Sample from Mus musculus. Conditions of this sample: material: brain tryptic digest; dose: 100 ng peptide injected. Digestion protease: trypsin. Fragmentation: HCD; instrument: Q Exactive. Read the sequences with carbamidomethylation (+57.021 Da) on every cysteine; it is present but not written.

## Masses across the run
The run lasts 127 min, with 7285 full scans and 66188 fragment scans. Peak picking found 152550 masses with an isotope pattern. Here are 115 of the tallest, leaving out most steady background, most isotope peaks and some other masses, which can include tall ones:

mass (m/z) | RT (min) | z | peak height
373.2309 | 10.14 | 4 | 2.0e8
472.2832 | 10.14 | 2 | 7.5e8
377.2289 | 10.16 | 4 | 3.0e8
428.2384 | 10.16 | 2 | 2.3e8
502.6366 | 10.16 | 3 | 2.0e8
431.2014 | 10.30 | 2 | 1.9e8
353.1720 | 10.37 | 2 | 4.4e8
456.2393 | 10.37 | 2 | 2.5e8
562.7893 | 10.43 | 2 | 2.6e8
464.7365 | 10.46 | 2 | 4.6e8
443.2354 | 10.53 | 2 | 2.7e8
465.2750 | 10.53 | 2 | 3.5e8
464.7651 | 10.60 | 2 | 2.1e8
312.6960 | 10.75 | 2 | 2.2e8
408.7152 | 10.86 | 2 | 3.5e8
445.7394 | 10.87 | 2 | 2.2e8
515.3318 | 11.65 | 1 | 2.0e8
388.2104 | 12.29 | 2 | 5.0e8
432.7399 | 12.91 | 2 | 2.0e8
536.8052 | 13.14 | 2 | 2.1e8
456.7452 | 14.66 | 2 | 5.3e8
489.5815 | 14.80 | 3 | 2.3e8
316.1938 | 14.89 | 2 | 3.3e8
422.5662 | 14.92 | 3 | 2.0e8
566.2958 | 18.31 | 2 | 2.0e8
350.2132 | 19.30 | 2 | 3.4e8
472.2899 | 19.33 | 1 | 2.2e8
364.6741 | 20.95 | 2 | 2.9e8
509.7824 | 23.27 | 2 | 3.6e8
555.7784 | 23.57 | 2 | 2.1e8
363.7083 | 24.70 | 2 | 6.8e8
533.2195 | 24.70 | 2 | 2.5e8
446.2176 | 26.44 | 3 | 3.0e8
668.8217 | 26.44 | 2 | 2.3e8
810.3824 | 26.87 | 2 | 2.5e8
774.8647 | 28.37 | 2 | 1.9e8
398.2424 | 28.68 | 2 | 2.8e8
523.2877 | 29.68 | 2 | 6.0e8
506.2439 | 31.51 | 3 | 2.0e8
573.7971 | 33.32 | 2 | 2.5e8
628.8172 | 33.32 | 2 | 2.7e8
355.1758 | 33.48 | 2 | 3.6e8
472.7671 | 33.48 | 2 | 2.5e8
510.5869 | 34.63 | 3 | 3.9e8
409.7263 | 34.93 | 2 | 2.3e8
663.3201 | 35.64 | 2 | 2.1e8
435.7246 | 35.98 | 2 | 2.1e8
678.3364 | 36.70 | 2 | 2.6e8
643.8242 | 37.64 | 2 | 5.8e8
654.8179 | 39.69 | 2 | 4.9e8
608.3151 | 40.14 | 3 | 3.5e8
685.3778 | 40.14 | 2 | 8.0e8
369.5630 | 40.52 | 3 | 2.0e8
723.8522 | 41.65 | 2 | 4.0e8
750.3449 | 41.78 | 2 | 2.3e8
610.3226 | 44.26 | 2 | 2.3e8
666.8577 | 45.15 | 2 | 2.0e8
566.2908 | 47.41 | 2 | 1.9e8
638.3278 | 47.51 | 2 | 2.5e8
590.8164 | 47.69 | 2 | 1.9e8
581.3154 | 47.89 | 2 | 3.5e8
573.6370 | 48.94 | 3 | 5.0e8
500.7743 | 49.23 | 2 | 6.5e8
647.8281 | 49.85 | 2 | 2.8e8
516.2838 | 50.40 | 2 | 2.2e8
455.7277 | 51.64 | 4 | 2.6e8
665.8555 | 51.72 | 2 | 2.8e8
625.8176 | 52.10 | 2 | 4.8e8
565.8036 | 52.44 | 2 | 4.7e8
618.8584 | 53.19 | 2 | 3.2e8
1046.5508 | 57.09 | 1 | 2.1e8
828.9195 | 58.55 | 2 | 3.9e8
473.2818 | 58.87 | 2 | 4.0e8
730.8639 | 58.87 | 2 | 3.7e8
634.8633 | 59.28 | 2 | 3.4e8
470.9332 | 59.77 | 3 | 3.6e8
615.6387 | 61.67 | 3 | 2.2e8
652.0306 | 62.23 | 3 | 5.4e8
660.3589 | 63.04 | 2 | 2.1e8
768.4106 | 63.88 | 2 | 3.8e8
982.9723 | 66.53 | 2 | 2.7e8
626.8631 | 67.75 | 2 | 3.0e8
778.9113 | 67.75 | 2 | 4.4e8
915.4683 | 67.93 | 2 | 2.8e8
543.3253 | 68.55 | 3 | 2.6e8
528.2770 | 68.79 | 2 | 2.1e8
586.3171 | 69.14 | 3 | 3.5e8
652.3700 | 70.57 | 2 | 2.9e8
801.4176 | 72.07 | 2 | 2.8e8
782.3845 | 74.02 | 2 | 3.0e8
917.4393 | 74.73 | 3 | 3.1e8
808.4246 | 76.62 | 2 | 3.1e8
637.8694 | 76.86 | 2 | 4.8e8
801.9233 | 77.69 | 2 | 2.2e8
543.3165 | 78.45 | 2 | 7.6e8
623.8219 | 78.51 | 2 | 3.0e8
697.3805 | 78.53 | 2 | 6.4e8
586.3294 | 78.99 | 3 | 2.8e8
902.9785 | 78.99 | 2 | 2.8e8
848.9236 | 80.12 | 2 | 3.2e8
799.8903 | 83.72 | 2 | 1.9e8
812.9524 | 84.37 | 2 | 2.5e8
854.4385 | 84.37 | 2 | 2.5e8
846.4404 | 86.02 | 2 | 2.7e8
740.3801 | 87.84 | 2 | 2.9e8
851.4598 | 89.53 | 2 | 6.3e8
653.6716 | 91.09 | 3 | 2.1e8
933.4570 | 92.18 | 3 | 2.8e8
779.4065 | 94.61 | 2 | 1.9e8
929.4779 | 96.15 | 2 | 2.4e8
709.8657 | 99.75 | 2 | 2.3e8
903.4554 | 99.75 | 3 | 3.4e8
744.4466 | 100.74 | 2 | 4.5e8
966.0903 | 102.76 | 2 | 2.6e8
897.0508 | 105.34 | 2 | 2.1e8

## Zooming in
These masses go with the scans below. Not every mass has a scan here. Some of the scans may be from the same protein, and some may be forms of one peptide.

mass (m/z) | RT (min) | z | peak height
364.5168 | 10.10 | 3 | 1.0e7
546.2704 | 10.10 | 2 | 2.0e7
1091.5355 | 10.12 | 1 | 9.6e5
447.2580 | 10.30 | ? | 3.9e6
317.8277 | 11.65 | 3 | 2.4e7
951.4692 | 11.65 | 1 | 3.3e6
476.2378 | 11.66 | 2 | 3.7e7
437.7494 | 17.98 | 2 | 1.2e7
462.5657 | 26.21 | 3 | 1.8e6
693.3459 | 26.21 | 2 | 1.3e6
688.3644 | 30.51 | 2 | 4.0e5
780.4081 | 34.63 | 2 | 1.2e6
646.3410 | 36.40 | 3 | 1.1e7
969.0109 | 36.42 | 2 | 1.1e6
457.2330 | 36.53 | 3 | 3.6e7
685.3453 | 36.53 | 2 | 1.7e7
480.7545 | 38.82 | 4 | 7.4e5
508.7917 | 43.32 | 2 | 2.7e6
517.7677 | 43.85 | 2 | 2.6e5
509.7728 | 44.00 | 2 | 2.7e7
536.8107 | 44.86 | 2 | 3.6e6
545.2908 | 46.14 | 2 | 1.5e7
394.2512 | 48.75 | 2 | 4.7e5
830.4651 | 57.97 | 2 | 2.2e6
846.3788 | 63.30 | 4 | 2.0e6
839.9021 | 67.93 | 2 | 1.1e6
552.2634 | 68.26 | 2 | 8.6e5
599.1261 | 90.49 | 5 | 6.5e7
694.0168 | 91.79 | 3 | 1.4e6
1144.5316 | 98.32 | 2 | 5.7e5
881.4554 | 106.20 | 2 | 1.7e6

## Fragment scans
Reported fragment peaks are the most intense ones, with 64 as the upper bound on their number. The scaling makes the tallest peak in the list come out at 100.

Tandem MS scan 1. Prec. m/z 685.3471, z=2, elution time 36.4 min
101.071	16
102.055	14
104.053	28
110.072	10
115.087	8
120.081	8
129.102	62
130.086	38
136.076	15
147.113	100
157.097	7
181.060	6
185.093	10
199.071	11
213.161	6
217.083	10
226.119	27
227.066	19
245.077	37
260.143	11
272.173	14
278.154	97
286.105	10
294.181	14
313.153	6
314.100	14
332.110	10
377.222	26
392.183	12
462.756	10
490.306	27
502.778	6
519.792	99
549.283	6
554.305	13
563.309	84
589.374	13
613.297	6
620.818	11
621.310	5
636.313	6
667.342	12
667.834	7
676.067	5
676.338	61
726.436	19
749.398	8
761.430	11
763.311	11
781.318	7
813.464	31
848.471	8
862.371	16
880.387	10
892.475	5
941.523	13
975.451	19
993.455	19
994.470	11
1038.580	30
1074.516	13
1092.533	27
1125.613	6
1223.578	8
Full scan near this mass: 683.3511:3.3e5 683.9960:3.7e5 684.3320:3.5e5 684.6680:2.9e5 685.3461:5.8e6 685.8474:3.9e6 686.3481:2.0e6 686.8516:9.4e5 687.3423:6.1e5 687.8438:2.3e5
Labelled peaks: 147.113 -> y1, 278.154 -> y2, 377.222 -> y3, 490.306 -> y4, 589.374 -> y5, 726.436 -> y6, 813.464 -> y7, 941.523 -> y8, 1038.580 -> y9, 519.792 -> y9²⁺, 1125.613 -> y10, 563.309 -> y10²⁺, 620.818 -> y11²⁺, 245.077 -> b2, 332.110 -> b3, 781.318 -> b7, 880.387 -> b8, 993.455 -> b9, 1092.533 -> b10, 1223.578 -> b11, 129.102 -> y1-H2O, 130.086 -> y1-NH3, 260.143 -> y2-H2O, 462.756 -> y8-NH3²⁺, 554.305 -> y10-H2O²⁺, 227.066 -> b2-H2O, 314.100 -> b3-H2O, 862.371 -> b8-H2O, 975.451 -> b9-H2O, 1074.516 -> b10-H2O, 102.055 -> a1, 217.083 -> a2, 676.338 -> precursor-H2O²⁺, 157.097 -> int. SP-CO, 185.093 -> int. SP, 213.161 -> int. VL, 226.119 -> int. PQ, 313.153 -> int. SPQ, 101.071 -> imm. Q, 104.053 -> imm. M, 110.072 -> imm. H
Best match: EDSPQSHVLVMK (prob. 0.99)
Protein: Sodium/potassium-transporting ATPase subunit alpha-2 (Atp1a2, Q6PIE5)

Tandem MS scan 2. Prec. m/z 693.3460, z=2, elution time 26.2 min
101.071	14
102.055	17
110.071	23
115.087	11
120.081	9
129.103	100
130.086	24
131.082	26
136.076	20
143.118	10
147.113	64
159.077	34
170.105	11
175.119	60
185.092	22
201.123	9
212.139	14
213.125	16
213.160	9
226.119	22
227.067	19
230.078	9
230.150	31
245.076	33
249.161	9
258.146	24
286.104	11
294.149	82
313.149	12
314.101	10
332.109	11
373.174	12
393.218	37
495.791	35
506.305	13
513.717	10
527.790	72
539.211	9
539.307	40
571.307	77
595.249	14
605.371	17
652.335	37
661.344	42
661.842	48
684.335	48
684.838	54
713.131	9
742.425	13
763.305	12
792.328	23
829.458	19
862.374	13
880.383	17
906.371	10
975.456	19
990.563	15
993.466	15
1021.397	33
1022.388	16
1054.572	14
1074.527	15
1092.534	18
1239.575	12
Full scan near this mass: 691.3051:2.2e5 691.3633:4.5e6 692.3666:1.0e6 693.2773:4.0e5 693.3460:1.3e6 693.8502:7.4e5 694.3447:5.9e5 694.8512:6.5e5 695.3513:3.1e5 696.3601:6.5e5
Relative to scan 1, this peptide measures about 16.00 Da heavier. The peaks in common include that scan's b2, b3, b8, b9, b10 and y1. Shifted by that mass: scan 1's b11 to 1239.575, y2 to 294.149, y3 to 393.218, y4 to 506.305, y5 to 605.371.
Labelled peaks: 147.113 -> y1, 294.149 -> y2, 393.218 -> y3, 506.305 -> y4, 605.371 -> y5, 742.425 -> y6, 829.458 -> y7, 1054.572 -> y9, 527.790 -> y9²⁺, 571.307 -> y10²⁺, 245.076 -> b2, 332.109 -> b3, 880.383 -> b8, 993.466 -> b9, 1092.534 -> b10, 1239.575 -> b11, 129.103 -> y1-H2O, 130.086 -> y1-NH3, 230.150 -> y2-CH4SO, 495.791 -> y9-CH4SO²⁺, 539.307 -> y10-CH4SO²⁺, 227.067 -> b2-H2O, 314.101 -> b3-H2O, 539.211 -> b5-H2O, 763.305 -> b7-H2O, 862.374 -> b8-H2O, 975.456 -> b9-H2O, 1074.527 -> b10-H2O, 102.055 -> a1, 661.344 -> precursor-CH4SO²⁺, 684.335 -> precursor-H2O²⁺, 185.092 -> int. SP, 213.160 -> int. VL, 226.119 -> int. PQ, 313.149 -> int. SPQ, 101.071 -> imm. Q, 110.071 -> imm. H, 661.842 -> precursor-CH4SO²⁺+i, 684.838 -> precursor-H2O²⁺+i
Best match: EDSPQSHVLVM[Oxidation]K (prob. 0.99)
Protein: Sodium/potassium-transporting ATPase subunit alpha-2 (Atp1a2, Q6PIE5)

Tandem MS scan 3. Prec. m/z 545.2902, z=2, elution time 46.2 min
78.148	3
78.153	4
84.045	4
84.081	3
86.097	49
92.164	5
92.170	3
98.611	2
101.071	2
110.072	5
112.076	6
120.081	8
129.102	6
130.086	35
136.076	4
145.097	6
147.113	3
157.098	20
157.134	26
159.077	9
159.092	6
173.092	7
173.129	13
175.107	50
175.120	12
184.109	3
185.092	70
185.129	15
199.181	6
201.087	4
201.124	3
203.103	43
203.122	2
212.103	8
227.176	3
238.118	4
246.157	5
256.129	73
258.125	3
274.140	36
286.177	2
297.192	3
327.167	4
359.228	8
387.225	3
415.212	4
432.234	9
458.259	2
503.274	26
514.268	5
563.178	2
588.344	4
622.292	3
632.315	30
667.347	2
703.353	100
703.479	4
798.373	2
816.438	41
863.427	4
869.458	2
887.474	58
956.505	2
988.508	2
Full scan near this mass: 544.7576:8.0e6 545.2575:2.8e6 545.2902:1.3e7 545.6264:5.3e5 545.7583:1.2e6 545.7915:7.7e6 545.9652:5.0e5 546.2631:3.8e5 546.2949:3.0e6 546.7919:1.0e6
Labelled peaks: 175.120 -> y1, 246.157 -> y2, 432.234 -> y3, 503.274 -> y4, 632.315 -> y5, 703.353 -> y6, 816.438 -> y7, 887.474 -> y8, 203.103 -> b2, 274.140 -> b3, 387.225 -> b4, 458.259 -> b5, 415.212 -> y3-NH3, 869.458 -> y8-H2O, 185.092 -> b2-H2O, 256.129 -> b3-H2O, 175.107 -> a2, 359.228 -> a4, 145.097 -> int. TA-CO, 157.134 -> int. AI-CO, 173.092 -> int. TA, 185.129 -> int. AI, 201.087 -> int. AE, 258.125 -> int. AW, 286.177 -> int. TAI, 84.045 -> imm. E-H2O, 86.097 -> imm. L/I, 159.092 -> imm. W
Best match: TTAIAEAWAR (prob. 0.99)
Protein: Tubulin alpha-1A chain (Tuba1a, P68369) (or a close relative)

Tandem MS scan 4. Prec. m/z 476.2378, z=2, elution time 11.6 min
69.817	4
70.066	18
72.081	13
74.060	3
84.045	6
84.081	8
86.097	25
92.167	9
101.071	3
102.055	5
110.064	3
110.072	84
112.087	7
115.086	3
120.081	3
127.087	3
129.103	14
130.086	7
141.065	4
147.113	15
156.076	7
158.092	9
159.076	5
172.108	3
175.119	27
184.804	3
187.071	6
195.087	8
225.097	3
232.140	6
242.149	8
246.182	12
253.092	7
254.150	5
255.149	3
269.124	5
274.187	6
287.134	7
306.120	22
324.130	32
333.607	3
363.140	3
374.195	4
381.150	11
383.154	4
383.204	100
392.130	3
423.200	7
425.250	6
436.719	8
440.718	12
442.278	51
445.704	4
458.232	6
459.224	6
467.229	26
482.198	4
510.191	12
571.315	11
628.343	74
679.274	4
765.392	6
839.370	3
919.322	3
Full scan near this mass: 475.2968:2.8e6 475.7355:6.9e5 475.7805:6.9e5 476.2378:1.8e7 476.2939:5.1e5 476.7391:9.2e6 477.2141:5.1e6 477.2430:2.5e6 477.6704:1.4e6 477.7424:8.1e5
Labelled peaks: 175.119 -> y1, 232.140 -> y2, 442.278 -> y4, 571.315 -> y5, 628.343 -> y6, 765.392 -> y7, 383.204 -> y7²⁺, 440.718 -> y8²⁺, 187.071 -> b2, 324.130 -> b3, 381.150 -> b4, 510.191 -> b5, 158.092 -> y1-NH3, 425.250 -> y4-NH3, 374.195 -> y7-H2O²⁺, 306.120 -> b3-H2O, 363.140 -> b4-H2O, 159.076 -> a2, 482.198 -> a5, 467.229 -> precursor-H2O²⁺, 195.087 -> int. HG, 225.097 -> int. DH-CO, 253.092 -> int. DH, 70.066 -> imm. P, 84.045 -> imm. E-H2O, 86.097 -> imm. L/I, 102.055 -> imm. E, 110.072 -> imm. H, 112.087 -> imm. R-NH3
Best match: ADHGEPIGR (prob. 0.99)
Protein: Heat shock protein HSP 90-beta (Hsp90ab1, P11499)

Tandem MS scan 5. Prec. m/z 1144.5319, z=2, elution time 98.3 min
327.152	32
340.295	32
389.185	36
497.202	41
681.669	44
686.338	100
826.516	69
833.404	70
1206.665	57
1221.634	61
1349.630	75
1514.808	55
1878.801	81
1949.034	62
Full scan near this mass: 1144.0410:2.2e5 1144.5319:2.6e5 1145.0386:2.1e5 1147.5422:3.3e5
Labelled peaks: 497.202 -> b4, 1878.801 -> b15
Best match: EYGFCVMDNHRERIANFK picked at isotope +2 (prob. 0.20) or EYGFCVMDN[Deamidated]HRERIANFK picked at isotope +1 (prob. 0.15) or EYGFCVMDNHRERIAN[Deamidated]FK picked at isotope +1 (prob. 0.05) or another sequence or form (prob. 0.60)
Protein: DNA topoisomerase 1 (Top1, Q04750), if the peptide is right

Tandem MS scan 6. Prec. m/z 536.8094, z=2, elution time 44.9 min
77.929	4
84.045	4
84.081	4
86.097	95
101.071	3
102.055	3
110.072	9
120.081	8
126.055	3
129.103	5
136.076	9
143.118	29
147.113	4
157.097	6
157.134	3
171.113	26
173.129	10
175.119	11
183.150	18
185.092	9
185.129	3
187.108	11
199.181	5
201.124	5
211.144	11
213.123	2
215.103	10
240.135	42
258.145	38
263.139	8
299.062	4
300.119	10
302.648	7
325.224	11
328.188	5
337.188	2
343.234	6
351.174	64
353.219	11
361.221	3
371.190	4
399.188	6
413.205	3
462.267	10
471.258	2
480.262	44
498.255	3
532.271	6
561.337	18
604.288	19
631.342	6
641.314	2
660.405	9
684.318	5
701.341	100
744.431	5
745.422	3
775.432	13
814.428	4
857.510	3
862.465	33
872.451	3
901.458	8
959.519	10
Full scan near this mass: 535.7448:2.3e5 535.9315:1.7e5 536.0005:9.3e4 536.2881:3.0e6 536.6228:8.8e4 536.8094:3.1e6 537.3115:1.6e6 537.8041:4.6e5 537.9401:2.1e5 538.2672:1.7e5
Labelled peaks: 175.119 -> y1, 361.221 -> y3, 462.267 -> y4, 561.337 -> y5, 660.405 -> y6, 775.432 -> y7, 862.465 -> y8, 959.519 -> y9, 480.262 -> y9²⁺, 211.144 -> b2, 413.205 -> b4, 471.258 -> y9-H2O²⁺, 183.150 -> a2, 300.119 -> int. PSD, 399.188 -> int. PSDV, 498.255 -> int. PSDVV, 86.097 -> imm. L/I
Best match: LPSDVVTSVR (prob. 0.99)
Protein: Ornithine aminotransferase, mitochondrial (Oat, P29758)
Probable co-eluting peptide: GLSLPPACTR (2+, m/z 536.29): 171.113 -> b2, 258.145 -> b3, 604.288 -> y5, 701.341 -> y6, 814.428 -> y7, 901.458 -> y8

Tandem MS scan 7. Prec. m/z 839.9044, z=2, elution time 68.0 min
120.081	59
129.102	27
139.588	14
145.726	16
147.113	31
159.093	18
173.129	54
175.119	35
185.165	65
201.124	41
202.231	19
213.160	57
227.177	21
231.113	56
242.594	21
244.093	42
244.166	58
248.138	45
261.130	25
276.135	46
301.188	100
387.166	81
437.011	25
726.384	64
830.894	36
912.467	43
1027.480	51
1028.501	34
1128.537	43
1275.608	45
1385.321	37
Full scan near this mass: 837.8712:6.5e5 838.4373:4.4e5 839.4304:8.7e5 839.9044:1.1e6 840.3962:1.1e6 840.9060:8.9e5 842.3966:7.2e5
Labelled peaks: 147.113 -> y1, 244.166 -> y2, 726.384 -> y7, 912.467 -> y8, 1027.480 -> y9, 1128.537 -> y10, 1275.608 -> y11, 276.135 -> b2, 129.102 -> y1-H2O, 387.166 -> b3-NH3, 248.138 -> a2, 830.894 -> precursor-H2O²⁺, 120.081 -> imm. F, 159.093 -> imm. W
Best match: QFQFTDWPEQGAPK (prob. 0.99)
Protein: Receptor-type tyrosine-protein phosphatase S (Ptprs, B0V2N1)

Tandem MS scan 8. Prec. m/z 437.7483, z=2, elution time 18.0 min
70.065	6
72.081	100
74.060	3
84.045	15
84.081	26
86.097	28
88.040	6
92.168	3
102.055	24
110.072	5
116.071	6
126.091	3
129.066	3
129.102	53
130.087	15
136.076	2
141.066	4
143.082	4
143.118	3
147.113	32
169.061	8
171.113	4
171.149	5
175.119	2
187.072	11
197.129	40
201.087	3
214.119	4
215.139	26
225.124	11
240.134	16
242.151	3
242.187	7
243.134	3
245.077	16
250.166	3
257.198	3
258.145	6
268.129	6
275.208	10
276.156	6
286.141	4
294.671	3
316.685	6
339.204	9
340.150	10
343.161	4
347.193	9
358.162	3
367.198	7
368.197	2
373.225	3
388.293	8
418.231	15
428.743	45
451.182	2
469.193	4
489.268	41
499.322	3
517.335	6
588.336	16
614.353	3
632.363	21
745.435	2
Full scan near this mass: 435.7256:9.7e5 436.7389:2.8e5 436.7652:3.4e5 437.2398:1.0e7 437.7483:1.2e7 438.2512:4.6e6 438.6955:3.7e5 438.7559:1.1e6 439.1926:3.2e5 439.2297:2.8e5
Labelled peaks: 147.113 -> y1, 275.208 -> y2, 388.293 -> y3, 517.335 -> y4, 632.363 -> y5, 316.685 -> y5²⁺, 373.225 -> y6²⁺, 243.134 -> b2, 358.162 -> b3, 129.102 -> y1-H2O, 130.087 -> y1-NH3, 257.198 -> y2-H2O, 499.322 -> y4-H2O, 250.166 -> y4-H2O²⁺, 614.353 -> y5-H2O, 225.124 -> b2-H2O, 340.150 -> b3-H2O, 469.193 -> b4-H2O, 102.055 -> a1, 215.139 -> a2, 428.743 -> precursor-H2O²⁺, 84.045 -> imm. E-H2O, 84.081 -> imm. K-NH3, 86.097 -> imm. L/I, 88.040 -> imm. D
Best match: ELDELKK (prob. 0.99)
Protein: Sodium/potassium-transporting ATPase subunit alpha-2 (Atp1a2, Q6PIE5)
Probable co-eluting peptide: EGVVAAAEK (2+, m/z 437.24): 187.072 -> b2, 276.156 -> y2, 286.141 -> b3, 347.193 -> y3, 418.231 -> y4, 489.268 -> y5, 588.336 -> y6

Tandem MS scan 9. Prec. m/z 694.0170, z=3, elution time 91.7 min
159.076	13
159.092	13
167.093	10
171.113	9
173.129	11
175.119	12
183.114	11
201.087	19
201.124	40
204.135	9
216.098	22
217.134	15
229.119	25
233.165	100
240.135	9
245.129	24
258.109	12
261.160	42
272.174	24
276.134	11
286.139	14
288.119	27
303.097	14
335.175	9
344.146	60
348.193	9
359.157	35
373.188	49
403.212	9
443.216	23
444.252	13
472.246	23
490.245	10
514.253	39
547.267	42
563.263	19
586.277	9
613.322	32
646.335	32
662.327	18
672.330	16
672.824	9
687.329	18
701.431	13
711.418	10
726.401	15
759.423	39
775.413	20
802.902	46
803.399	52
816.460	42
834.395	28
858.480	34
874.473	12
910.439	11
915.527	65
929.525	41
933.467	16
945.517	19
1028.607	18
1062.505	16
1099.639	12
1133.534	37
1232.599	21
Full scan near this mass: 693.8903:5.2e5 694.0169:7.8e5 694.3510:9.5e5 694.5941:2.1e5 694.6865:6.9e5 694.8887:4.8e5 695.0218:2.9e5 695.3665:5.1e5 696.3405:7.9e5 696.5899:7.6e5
Labelled peaks: none
Best match: unidentified
Some peaks fit a peptide that may have been co-isolated: TGEAIVDAALSALR (2+, m/z 693.88): 159.076 -> b2, 175.119 -> y1, 288.119 -> b3, 359.157 -> b4, 701.431 -> y7, 816.460 -> y8, 915.527 -> y9, 1028.607 -> y10

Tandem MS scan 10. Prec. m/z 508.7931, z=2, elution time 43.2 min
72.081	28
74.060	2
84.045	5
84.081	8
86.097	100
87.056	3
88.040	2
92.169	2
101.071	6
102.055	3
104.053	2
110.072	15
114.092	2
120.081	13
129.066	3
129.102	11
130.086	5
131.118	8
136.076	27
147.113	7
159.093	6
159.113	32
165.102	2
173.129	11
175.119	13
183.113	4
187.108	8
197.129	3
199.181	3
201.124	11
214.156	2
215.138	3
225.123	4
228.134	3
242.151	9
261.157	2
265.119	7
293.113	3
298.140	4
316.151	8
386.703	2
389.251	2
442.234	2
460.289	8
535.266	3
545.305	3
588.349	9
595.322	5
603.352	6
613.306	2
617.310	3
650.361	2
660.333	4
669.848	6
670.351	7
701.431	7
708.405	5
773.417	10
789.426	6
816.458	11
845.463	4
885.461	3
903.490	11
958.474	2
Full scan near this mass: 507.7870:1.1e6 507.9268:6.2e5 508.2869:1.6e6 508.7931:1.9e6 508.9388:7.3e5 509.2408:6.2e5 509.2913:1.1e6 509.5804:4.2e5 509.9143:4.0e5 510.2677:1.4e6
Labelled peaks: 175.119 -> y1, 389.251 -> y3, 460.289 -> y4, 588.349 -> y5, 701.431 -> y6, 816.458 -> y7, 903.490 -> y8, 201.124 -> b2, 316.151 -> b3, 183.113 -> b2-H2O, 298.140 -> b3-H2O, 173.129 -> a2, 74.060 -> imm. T, 84.045 -> imm. Q-NH3, 86.097 -> imm. L/I, 88.040 -> imm. D, 101.071 -> imm. Q
Best match: LSDLQATLR (prob. 0.99)
Protein: NCK-interacting protein with SH3 domain (Nckipsd, Q9ESJ4)

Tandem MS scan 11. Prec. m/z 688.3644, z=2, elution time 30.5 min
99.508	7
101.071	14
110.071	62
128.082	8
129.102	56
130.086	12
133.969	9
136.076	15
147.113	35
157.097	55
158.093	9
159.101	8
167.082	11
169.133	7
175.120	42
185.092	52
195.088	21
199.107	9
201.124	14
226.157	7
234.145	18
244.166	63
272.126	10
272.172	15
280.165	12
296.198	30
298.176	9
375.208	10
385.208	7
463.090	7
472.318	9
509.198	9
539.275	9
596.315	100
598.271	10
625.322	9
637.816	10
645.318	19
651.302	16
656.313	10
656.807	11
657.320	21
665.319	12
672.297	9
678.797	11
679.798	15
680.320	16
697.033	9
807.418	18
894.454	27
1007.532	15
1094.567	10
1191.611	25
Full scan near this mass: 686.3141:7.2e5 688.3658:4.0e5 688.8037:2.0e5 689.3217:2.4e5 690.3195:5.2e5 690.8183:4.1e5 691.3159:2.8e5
Labelled peaks: 147.113 -> y1, 234.145 -> y2, 807.418 -> y8, 894.454 -> y9, 1007.532 -> y10, 1094.567 -> y11, 1191.611 -> y12, 596.315 -> y12²⁺, 185.092 -> b2, 656.313 -> b7, 129.102 -> y1-H2O, 130.086 -> y1-NH3, 539.275 -> y11-NH3²⁺, 167.082 -> b2-H2O, 157.097 -> a2, 272.126 -> int. SPS, 280.165 -> int. PSL-H2O, 298.176 -> int. PSL, 385.208 -> int. SPSL, 101.071 -> imm. Q
Best match: PSPSLSSTQSAVSK (prob. 0.99)
Protein: NADH dehydrogenase [ubiquinone] iron-sulfur protein 7, mitochondrial (Ndufs7, Q9DC70)

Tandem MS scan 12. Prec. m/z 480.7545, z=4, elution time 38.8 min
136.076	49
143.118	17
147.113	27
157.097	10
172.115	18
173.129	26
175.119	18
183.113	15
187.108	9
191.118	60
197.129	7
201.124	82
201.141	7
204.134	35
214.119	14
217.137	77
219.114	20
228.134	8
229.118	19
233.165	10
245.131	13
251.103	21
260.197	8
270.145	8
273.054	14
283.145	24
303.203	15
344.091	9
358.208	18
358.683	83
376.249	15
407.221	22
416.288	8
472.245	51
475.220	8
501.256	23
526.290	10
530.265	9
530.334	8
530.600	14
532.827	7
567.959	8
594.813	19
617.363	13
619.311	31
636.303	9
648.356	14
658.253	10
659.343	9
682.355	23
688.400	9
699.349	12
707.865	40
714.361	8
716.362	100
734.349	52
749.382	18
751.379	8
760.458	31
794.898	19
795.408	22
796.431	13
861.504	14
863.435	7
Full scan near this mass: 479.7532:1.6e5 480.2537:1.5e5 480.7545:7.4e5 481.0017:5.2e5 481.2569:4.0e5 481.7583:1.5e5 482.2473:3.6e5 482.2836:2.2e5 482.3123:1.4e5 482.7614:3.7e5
Labelled peaks: 147.113 -> y1, 204.134 -> y2, 682.355 -> y7, 526.290 -> y10²⁺, 594.813 -> y11²⁺, 659.343 -> y12²⁺, 707.865 -> y13²⁺, 472.245 -> y13³⁺, 751.379 -> y14²⁺, 501.256 -> y14³⁺, 794.898 -> y15²⁺, 530.265 -> y15³⁺, 567.959 -> y16³⁺, 219.114 -> b2, 187.108 -> y2-NH3, 699.349 -> y13-NH3²⁺, 716.362 -> b13-NH3²⁺, 191.118 -> a2, 530.600 -> y15³⁺+i
Best match: AFLSSPEHVNRPINGN[Ammonia-loss]GK (prob. 0.30) or AFLSSPEHVNRPIN[Ammonia-loss]GNGK (prob. 0.30) or AFLSSPEHVN[Ammonia-loss]RPINGNGK (prob. 0.05) or another sequence or form (prob. 0.35)
Protein: Glutathione S-transferase P 1 (Gstp1, P19157) (or a close relative), if the peptide is right

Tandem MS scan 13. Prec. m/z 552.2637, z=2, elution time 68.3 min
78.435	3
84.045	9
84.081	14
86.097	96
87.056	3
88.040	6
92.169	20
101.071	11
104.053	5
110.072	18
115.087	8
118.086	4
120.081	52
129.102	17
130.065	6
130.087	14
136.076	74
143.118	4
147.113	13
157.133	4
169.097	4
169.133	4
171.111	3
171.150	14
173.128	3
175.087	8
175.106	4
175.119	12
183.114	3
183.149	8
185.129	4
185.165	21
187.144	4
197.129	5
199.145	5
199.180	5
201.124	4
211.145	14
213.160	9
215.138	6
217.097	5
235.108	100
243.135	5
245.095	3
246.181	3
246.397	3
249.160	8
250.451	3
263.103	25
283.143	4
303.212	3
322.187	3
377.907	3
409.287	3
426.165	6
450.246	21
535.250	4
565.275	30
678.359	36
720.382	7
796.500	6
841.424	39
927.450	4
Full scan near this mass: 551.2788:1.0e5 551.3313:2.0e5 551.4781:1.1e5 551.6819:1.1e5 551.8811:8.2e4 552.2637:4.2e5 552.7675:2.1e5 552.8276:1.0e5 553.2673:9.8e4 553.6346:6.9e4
Labelled peaks: 175.119 -> y1, 322.187 -> y2, 450.246 -> y3, 565.275 -> y4, 283.143 -> y4²⁺, 678.359 -> y5, 841.424 -> y6, 263.103 -> b2, 426.165 -> b3, 245.095 -> b2-H2O, 88.040 -> a1, 235.108 -> a2, 84.045 -> imm. Q-NH3, 86.097 -> imm. L/I, 101.071 -> imm. Q, 120.081 -> imm. F, 136.076 -> imm. Y
Best match: DFYLDQFR (prob. 0.99)
Protein: Glutamate receptor ionotropic, NMDA 2B (Grin2b, Q01097)

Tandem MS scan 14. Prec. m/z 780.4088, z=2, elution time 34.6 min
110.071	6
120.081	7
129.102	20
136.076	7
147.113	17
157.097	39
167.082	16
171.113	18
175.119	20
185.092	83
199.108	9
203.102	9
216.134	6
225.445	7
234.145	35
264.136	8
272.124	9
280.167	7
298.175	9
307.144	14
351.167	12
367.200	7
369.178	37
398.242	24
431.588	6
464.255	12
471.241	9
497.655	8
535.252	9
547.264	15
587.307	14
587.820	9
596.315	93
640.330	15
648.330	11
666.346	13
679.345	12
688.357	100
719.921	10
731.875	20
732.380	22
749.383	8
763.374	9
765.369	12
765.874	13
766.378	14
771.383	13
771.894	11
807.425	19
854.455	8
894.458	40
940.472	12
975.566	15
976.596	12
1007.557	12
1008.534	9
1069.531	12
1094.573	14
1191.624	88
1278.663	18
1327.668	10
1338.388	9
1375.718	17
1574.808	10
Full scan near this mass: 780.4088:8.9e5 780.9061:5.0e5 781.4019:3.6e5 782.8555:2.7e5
Relative to scan 11, this peptide measures about 184.09 Da heavier. Recurring here: scan 11's b2, y1, y2, y8, y9, y11, y12 and y12²⁺.
Labelled peaks: 147.113 -> y1, 234.145 -> y2, 807.425 -> y8, 894.458 -> y9, 1094.573 -> y11, 1191.624 -> y12, 596.315 -> y12²⁺, 1278.663 -> y13, 1375.718 -> y14, 688.357 -> y14²⁺, 731.875 -> y15²⁺, 185.092 -> b2, 369.178 -> b4, 666.346 -> b7, 129.102 -> y1-H2O, 216.134 -> y2-H2O, 587.307 -> y12-H2O²⁺, 167.082 -> b2-H2O, 264.136 -> b3-H2O, 351.167 -> b4-H2O, 535.252 -> b6-H2O, 157.097 -> a2, 771.894 -> precursor-NH3²⁺, 171.113 -> int. AV, 272.124 -> int. SPS, 280.167 -> int. PSL-H2O, 298.175 -> int. PSL, 732.380 -> y15²⁺+i
Best match: PSPSPSLSSTQSAVSK (prob. 0.99)
Protein: NADH dehydrogenase [ubiquinone] iron-sulfur protein 7, mitochondrial (Ndufs7, Q9DC70)

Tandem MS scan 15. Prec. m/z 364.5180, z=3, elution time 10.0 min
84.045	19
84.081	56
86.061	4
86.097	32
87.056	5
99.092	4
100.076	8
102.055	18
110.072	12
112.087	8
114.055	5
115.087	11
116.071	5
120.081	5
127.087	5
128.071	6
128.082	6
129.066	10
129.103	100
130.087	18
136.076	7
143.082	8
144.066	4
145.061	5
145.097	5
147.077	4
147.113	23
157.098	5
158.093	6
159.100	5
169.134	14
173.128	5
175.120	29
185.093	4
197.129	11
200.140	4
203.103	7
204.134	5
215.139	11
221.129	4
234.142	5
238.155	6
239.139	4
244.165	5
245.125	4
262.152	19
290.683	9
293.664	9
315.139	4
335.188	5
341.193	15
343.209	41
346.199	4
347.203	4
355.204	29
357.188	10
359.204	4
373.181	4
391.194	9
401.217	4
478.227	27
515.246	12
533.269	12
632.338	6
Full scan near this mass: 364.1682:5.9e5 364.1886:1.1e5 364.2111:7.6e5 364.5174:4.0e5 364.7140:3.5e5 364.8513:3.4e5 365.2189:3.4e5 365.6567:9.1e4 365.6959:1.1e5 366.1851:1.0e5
Labelled peaks: 175.120 -> y1, 262.152 -> y2, 391.194 -> y3, 478.227 -> y4, 143.082 -> b2, 515.246 -> b5, 158.093 -> y1-NH3, 245.125 -> y2-NH3, 373.181 -> y3-H2O, 127.087 -> b3-H2O²⁺, 185.093 -> b4-NH3²⁺, 115.087 -> a2, 84.045 -> imm. E-H2O, 84.081 -> imm. K-NH3, 102.055 -> imm. E, 112.087 -> imm. R-NH3
Best match: AAKDEVSESR (prob. 0.99)
Protein: Neurofilament light polypeptide (Nefl, P08551)

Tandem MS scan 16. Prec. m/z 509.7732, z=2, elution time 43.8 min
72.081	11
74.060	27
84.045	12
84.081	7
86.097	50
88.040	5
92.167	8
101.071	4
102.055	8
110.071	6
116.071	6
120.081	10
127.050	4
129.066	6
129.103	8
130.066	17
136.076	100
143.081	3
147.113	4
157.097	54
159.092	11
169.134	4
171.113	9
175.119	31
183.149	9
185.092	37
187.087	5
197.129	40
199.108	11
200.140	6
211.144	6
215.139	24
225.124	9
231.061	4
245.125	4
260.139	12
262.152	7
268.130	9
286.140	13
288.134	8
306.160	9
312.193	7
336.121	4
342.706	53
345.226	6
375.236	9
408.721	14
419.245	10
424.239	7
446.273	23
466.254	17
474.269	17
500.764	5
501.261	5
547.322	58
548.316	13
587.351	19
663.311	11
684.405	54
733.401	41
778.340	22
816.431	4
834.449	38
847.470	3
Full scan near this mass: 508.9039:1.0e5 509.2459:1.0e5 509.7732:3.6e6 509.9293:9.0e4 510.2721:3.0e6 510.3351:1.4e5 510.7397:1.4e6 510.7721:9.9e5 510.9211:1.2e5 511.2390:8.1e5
Labelled peaks: 175.119 -> y1, 262.152 -> y2, 375.236 -> y3, 446.273 -> y4, 547.322 -> y5, 733.401 -> y6, 834.449 -> y7, 466.254 -> y8²⁺, 185.092 -> b2, 286.140 -> b3, 245.125 -> y2-NH3, 816.431 -> y7-H2O, 408.721 -> y7-H2O²⁺, 268.130 -> b3-H2O, 157.097 -> a2, 500.764 -> precursor-H2O²⁺, 501.261 -> precursor-NH3²⁺, 171.113 -> int. PT-CO, 199.108 -> int. PT, 260.139 -> int. TW-CO, 288.134 -> int. TW, 74.060 -> imm. T, 86.097 -> imm. L/I, 159.092 -> imm. W
Best match: SPTWTALSR (prob. 0.99)
Protein: Sodium/potassium-transporting ATPase subunit alpha-2 (Atp1a2, Q6PIE5)

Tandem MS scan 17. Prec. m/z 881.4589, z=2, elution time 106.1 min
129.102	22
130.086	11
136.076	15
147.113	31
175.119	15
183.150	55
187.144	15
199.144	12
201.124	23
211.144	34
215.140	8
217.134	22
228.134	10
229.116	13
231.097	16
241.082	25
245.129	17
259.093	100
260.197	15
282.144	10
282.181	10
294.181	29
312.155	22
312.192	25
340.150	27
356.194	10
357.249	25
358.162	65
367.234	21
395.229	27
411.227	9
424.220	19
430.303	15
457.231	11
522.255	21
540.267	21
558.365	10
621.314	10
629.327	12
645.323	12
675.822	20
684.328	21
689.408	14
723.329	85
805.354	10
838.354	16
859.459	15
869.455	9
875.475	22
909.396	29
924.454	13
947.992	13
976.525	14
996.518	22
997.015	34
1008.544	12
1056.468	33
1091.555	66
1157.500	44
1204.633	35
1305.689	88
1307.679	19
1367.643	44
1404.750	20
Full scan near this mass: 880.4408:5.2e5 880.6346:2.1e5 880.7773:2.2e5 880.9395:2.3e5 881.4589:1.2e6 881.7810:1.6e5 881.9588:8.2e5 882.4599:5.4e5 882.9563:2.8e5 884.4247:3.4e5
Labelled peaks: 147.113 -> y1, 260.197 -> y2, 430.303 -> y4, 558.365 -> y5, 689.408 -> y6, 875.475 -> y7, 976.525 -> y8, 1091.555 -> y9, 1204.633 -> y10, 1305.689 -> y11, 1404.750 -> y12, 259.093 -> b2, 358.162 -> b3, 457.231 -> b4, 129.102 -> y1-H2O, 130.086 -> y1-NH3, 241.082 -> b2-H2O, 340.150 -> b3-H2O, 540.267 -> b5-H2O, 231.097 -> a2
Best match: EEVVTIDTWMQGLLK (prob. 0.99)
Protein: Glutathione S-transferase P 1 (Gstp1, P19157) (or a close relative)

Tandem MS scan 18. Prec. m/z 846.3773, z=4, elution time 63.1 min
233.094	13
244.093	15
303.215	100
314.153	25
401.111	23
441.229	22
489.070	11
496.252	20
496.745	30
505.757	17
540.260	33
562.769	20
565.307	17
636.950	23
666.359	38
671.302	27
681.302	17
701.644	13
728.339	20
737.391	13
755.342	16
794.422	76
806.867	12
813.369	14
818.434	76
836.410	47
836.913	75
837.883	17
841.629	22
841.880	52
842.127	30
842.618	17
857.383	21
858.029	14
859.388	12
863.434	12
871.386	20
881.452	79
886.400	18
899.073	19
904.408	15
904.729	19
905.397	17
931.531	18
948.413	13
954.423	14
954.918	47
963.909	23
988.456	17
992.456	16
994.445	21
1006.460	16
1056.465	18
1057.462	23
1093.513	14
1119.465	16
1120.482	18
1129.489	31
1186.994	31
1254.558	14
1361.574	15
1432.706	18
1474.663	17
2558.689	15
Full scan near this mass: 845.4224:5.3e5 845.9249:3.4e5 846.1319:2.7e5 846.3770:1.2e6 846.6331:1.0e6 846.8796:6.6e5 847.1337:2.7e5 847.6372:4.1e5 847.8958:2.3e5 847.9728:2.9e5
Labelled peaks: 303.215 -> y2, 565.307 -> y4, 666.359 -> y5, 737.391 -> y6, 794.422 -> y7, 881.452 -> y8, 441.229 -> y8²⁺, 562.769 -> y10²⁺, 728.339 -> y13²⁺, 954.423 -> y17²⁺, 904.408 -> y23³⁺, 813.369 -> y28⁴⁺, 233.094 -> b2, 540.260 -> b5, 671.302 -> b6, 857.383 -> b7, 1119.465 -> b9, 1361.574 -> b11, 681.302 -> b11²⁺, 1474.663 -> b12, 963.909 -> b16²⁺, 1129.489 -> b19²⁺, 1186.994 -> b20²⁺, 863.434 -> y8-H2O, 496.252 -> y9-H2O²⁺, 496.745 -> y9-NH3²⁺, 1254.558 -> y22-NH3²⁺, 314.153 -> b3-H2O, 954.918 -> b16-H2O²⁺, 1056.465 -> b18-NH3²⁺, 1120.482 -> b19-H2O²⁺, 841.629 -> precursor-H2O⁴⁺, 841.880 -> precursor-NH3⁴⁺, 244.093 -> int. DQ, 842.127 -> precursor-NH3⁴⁺+i
Best match: MTVAHMWFDNQIHEADTTEDQSGATFDKR picked at isotope +1 (prob. 0.75) or MTVAHMWFDNQIHEADTTEDQ[Deamidated]SGATFDKR (prob. 0.10)
Protein: Sodium/potassium-transporting ATPase subunit alpha-2 (Atp1a2, Q6PIE5)

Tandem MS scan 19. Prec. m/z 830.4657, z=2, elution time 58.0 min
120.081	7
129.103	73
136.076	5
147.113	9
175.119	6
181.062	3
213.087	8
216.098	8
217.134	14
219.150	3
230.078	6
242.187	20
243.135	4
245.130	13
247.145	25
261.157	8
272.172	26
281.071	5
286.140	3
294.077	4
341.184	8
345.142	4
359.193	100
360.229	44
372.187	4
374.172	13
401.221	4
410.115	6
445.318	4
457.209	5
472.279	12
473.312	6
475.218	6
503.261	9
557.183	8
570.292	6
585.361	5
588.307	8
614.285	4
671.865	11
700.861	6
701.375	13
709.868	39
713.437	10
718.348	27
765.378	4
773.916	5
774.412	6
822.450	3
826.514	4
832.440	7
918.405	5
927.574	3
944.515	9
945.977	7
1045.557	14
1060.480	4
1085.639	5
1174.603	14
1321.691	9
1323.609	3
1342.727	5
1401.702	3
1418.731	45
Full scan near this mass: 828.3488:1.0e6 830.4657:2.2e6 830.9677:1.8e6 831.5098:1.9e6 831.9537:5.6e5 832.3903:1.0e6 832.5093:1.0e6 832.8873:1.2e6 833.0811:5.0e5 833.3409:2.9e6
Labelled peaks: 147.113 -> y1, 261.157 -> y3, 503.261 -> y5, 718.348 -> y7, 944.515 -> y9, 1045.557 -> y10, 1174.603 -> y11, 1321.691 -> y12, 1418.731 -> y13, 709.868 -> y13²⁺, 773.916 -> y14²⁺, 242.187 -> b2, 129.103 -> y1-H2O, 372.187 -> y4-NH3, 614.285 -> y6-NH3, 1401.702 -> y13-NH3, 700.861 -> y13-H2O²⁺, 374.172 -> int. PFE, 475.218 -> int. PFET, 588.307 -> int. PFETL, 120.081 -> imm. F, 774.412 -> y14²⁺+i
Best match: LKPFETLLSQNQGGK (prob. 0.99)
Protein: Glutathione S-transferase P 1 (Gstp1, P19157) (or a close relative)

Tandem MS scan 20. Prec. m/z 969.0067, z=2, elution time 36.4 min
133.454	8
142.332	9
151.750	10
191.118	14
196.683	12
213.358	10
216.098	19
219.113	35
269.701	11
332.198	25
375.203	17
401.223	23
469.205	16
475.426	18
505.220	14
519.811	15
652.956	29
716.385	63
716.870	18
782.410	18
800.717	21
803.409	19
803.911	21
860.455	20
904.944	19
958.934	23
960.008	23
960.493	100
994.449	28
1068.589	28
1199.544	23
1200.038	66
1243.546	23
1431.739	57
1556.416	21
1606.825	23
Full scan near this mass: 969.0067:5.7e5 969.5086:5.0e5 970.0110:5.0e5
Labelled peaks: 375.203 -> y4, 1068.589 -> y10, 1431.739 -> y13, 716.385 -> y13²⁺, 803.409 -> y15²⁺, 219.113 -> b2, 332.198 -> b3, 401.223 -> b4-H2O, 191.118 -> a2, 960.008 -> precursor-H2O²⁺, 960.493 -> precursor-NH3²⁺, 803.911 -> y15²⁺+i
Best match: AFLSSPEHVNRPINGNGK (prob. 0.90)
Protein: Glutathione S-transferase P 1 (Gstp1, P19157) (or a close relative)

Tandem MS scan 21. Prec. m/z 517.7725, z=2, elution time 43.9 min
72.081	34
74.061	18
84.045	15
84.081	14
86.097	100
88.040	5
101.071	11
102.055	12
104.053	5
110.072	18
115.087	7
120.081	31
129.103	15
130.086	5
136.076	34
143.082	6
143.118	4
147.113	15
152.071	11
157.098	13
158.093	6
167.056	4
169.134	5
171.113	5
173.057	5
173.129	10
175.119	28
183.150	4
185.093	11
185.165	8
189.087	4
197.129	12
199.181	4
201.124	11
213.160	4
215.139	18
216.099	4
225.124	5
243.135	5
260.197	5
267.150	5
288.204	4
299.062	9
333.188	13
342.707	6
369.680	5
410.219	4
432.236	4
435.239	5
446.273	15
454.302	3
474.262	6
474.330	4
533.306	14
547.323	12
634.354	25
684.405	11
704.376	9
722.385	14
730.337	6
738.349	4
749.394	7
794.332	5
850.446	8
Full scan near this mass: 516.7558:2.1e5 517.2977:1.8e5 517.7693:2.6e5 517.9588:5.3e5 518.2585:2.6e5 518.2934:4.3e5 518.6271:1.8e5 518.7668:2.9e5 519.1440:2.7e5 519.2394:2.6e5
Against scan 16, this peptide measures about 16.00 Da heavier. The peaks in common include scan 16's b2, y1, y4 and y5. Shifted by that mass: scan 16's y6 to 749.394, y7 to 850.446.
Labelled peaks: 175.119 -> y1, 446.273 -> y4, 547.323 -> y5, 749.394 -> y6, 850.446 -> y7, 185.093 -> b2, 158.093 -> y1-NH3, 157.098 -> a2, 74.061 -> imm. T, 86.097 -> imm. L/I
Best match: SPTW[Oxidation]TALSR (prob. 0.75) or another sequence or form (prob. 0.25)
Protein: Sodium/potassium-transporting ATPase subunit alpha-2 (Atp1a2, Q6PIE5), if the peptide is right

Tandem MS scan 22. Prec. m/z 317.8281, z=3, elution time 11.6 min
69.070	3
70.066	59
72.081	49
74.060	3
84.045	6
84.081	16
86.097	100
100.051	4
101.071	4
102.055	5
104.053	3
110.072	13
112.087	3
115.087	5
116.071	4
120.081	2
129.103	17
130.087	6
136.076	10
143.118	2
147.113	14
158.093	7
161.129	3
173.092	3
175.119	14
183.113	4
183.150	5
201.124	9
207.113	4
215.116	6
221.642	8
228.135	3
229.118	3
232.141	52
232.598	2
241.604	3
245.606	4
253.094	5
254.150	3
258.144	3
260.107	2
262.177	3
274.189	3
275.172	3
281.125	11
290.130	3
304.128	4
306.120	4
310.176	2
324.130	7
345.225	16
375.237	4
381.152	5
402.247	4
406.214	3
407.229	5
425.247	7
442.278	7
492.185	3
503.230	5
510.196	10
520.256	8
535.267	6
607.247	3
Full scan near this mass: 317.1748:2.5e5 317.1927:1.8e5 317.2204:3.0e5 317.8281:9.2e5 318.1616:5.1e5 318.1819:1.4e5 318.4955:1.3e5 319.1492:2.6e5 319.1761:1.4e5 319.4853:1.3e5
Same neutral mass as scan 4, in a different charge state and at about the same time. Shared peaks include that scan's b3, b4, b5, y1, y2 and y4.
Labelled peaks: 175.119 -> y1, 232.141 -> y2, 345.225 -> y3, 442.278 -> y4, 221.642 -> y4²⁺, 324.130 -> b3, 381.152 -> b4, 510.196 -> b5, 607.247 -> b6, 304.128 -> b6²⁺, 158.093 -> y1-NH3, 215.116 -> y2-NH3, 425.247 -> y4-NH3, 306.120 -> b3-H2O, 492.185 -> b5-H2O, 253.094 -> int. DH, 70.066 -> imm. P, 84.045 -> imm. E-H2O, 86.097 -> imm. L/I, 102.055 -> imm. E, 110.072 -> imm. H, 112.087 -> imm. R-NH3
Best match: ADHGEPIGR (prob. 0.99)
Protein: Heat shock protein HSP 90-beta (Hsp90ab1, P11499)

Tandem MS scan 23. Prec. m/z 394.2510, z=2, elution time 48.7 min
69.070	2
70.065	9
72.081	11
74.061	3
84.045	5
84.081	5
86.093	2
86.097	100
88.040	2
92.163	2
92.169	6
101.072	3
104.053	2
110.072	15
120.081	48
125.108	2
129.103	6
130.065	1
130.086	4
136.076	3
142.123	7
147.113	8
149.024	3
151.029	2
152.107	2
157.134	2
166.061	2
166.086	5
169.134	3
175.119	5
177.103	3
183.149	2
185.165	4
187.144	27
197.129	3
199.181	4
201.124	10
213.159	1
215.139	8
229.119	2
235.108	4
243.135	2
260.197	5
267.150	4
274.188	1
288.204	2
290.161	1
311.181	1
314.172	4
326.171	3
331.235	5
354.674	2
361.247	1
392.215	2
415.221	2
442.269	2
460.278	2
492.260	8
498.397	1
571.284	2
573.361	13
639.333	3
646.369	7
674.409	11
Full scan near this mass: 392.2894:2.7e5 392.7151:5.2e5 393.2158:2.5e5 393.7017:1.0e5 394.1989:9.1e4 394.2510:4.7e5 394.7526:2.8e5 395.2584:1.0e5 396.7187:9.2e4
Labelled peaks: 147.113 -> y1, 260.197 -> y2, 331.235 -> y3, 460.278 -> y4, 573.361 -> y5, 674.409 -> y6, 215.139 -> b2, 129.103 -> y1-H2O, 130.086 -> y1-NH3, 442.269 -> y4-H2O, 197.129 -> b2-H2O, 187.144 -> a2, 243.135 -> int. LE, 314.172 -> int. LEA, 415.221 -> int. TLEA, 74.061 -> imm. T, 84.045 -> imm. E-H2O, 84.081 -> imm. K-NH3, 86.097 -> imm. L/I
Best match: LTLEALK (prob. 0.98)
Protein: Arpin (Arpin, Q9D0A3)

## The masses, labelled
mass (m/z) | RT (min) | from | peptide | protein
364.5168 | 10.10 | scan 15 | AAKDEVSESR | Nefl
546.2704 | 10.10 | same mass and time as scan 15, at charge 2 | AAKDEVSESR | Nefl
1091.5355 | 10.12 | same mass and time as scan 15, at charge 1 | AAKDEVSESR | Nefl
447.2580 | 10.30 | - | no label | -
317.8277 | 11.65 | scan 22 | ADHGEPIGR | Hsp90ab1
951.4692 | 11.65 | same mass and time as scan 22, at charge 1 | ADHGEPIGR | Hsp90ab1
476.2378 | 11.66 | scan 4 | ADHGEPIGR | Hsp90ab1
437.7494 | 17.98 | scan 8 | ELDELKK | Atp1a2
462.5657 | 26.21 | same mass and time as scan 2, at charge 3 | EDSPQSHVLVM[Oxidation]K | Atp1a2
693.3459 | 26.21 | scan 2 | EDSPQSHVLVM[Oxidation]K | Atp1a2
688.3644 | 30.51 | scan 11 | PSPSLSSTQSAVSK | Ndufs7
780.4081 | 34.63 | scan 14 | PSPSPSLSSTQSAVSK | Ndufs7
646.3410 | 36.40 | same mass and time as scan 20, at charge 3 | AFLSSPEHVNRPINGNGK | Gstp1 (or a close relative)
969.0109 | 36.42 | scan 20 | AFLSSPEHVNRPINGNGK | Gstp1 (or a close relative)
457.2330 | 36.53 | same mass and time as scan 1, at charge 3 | EDSPQSHVLVMK | Atp1a2
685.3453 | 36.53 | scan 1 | EDSPQSHVLVMK | Atp1a2
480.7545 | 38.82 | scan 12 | AFLSSPEHVNRPINGN[Ammonia-loss]GK (only a guess) | Gstp1 (or a close relative), if the peptide is right
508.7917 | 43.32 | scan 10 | LSDLQATLR | Nckipsd
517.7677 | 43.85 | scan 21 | SPTW[Oxidation]TALSR (uncertain) | Atp1a2, if the peptide is right
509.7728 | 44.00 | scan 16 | SPTWTALSR | Atp1a2
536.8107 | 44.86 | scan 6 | LPSDVVTSVR | Oat
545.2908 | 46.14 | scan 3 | TTAIAEAWAR | Tuba1a (or a close relative)
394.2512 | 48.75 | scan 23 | LTLEALK | Arpin
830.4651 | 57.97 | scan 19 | LKPFETLLSQNQGGK | Gstp1 (or a close relative)
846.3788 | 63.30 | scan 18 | MTVAHMWFDNQIHEADTTEDQSGATFDKR picked at isotope +1 (uncertain) | Atp1a2
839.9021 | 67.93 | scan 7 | QFQFTDWPEQGAPK | Ptprs
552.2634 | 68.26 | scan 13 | DFYLDQFR | Grin2b
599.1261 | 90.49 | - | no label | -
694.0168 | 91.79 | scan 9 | no label | -
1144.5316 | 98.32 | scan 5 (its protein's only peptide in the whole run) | EYGFCVMDNHRERIANFK picked at isotope +2 (only a guess) | Top1, if the peptide is right (rests on one peptide)
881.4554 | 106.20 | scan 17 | EEVVTIDTWMQGLLK | Gstp1 (or a close relative)

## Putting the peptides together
- Scans 1, 2, 8, 16 and 18: 4 peptides of Sodium/potassium-transporting ATPase subunit alpha-2 (Atp1a2, Q6PIE5). These scans cover residues 29-35, 384-421 and 494-505 of its 1020 residues. Scan 21 may belong here too.
- Scans 11 and 14: 2 peptides of NADH dehydrogenase [ubiquinone] iron-sulfur protein 7, mitochondrial (Ndufs7, Q9DC70). These scans cover residues 38-53 of its 224 residues.
- Scans 17, 19 and 20: 3 peptides of Glutathione S-transferase P 1 (Gstp1, P19157). These scans cover residues 31-45, 127-141 and 192-209 of its 210 residues. Each could also come from a close relative. Scan 12 may belong here too.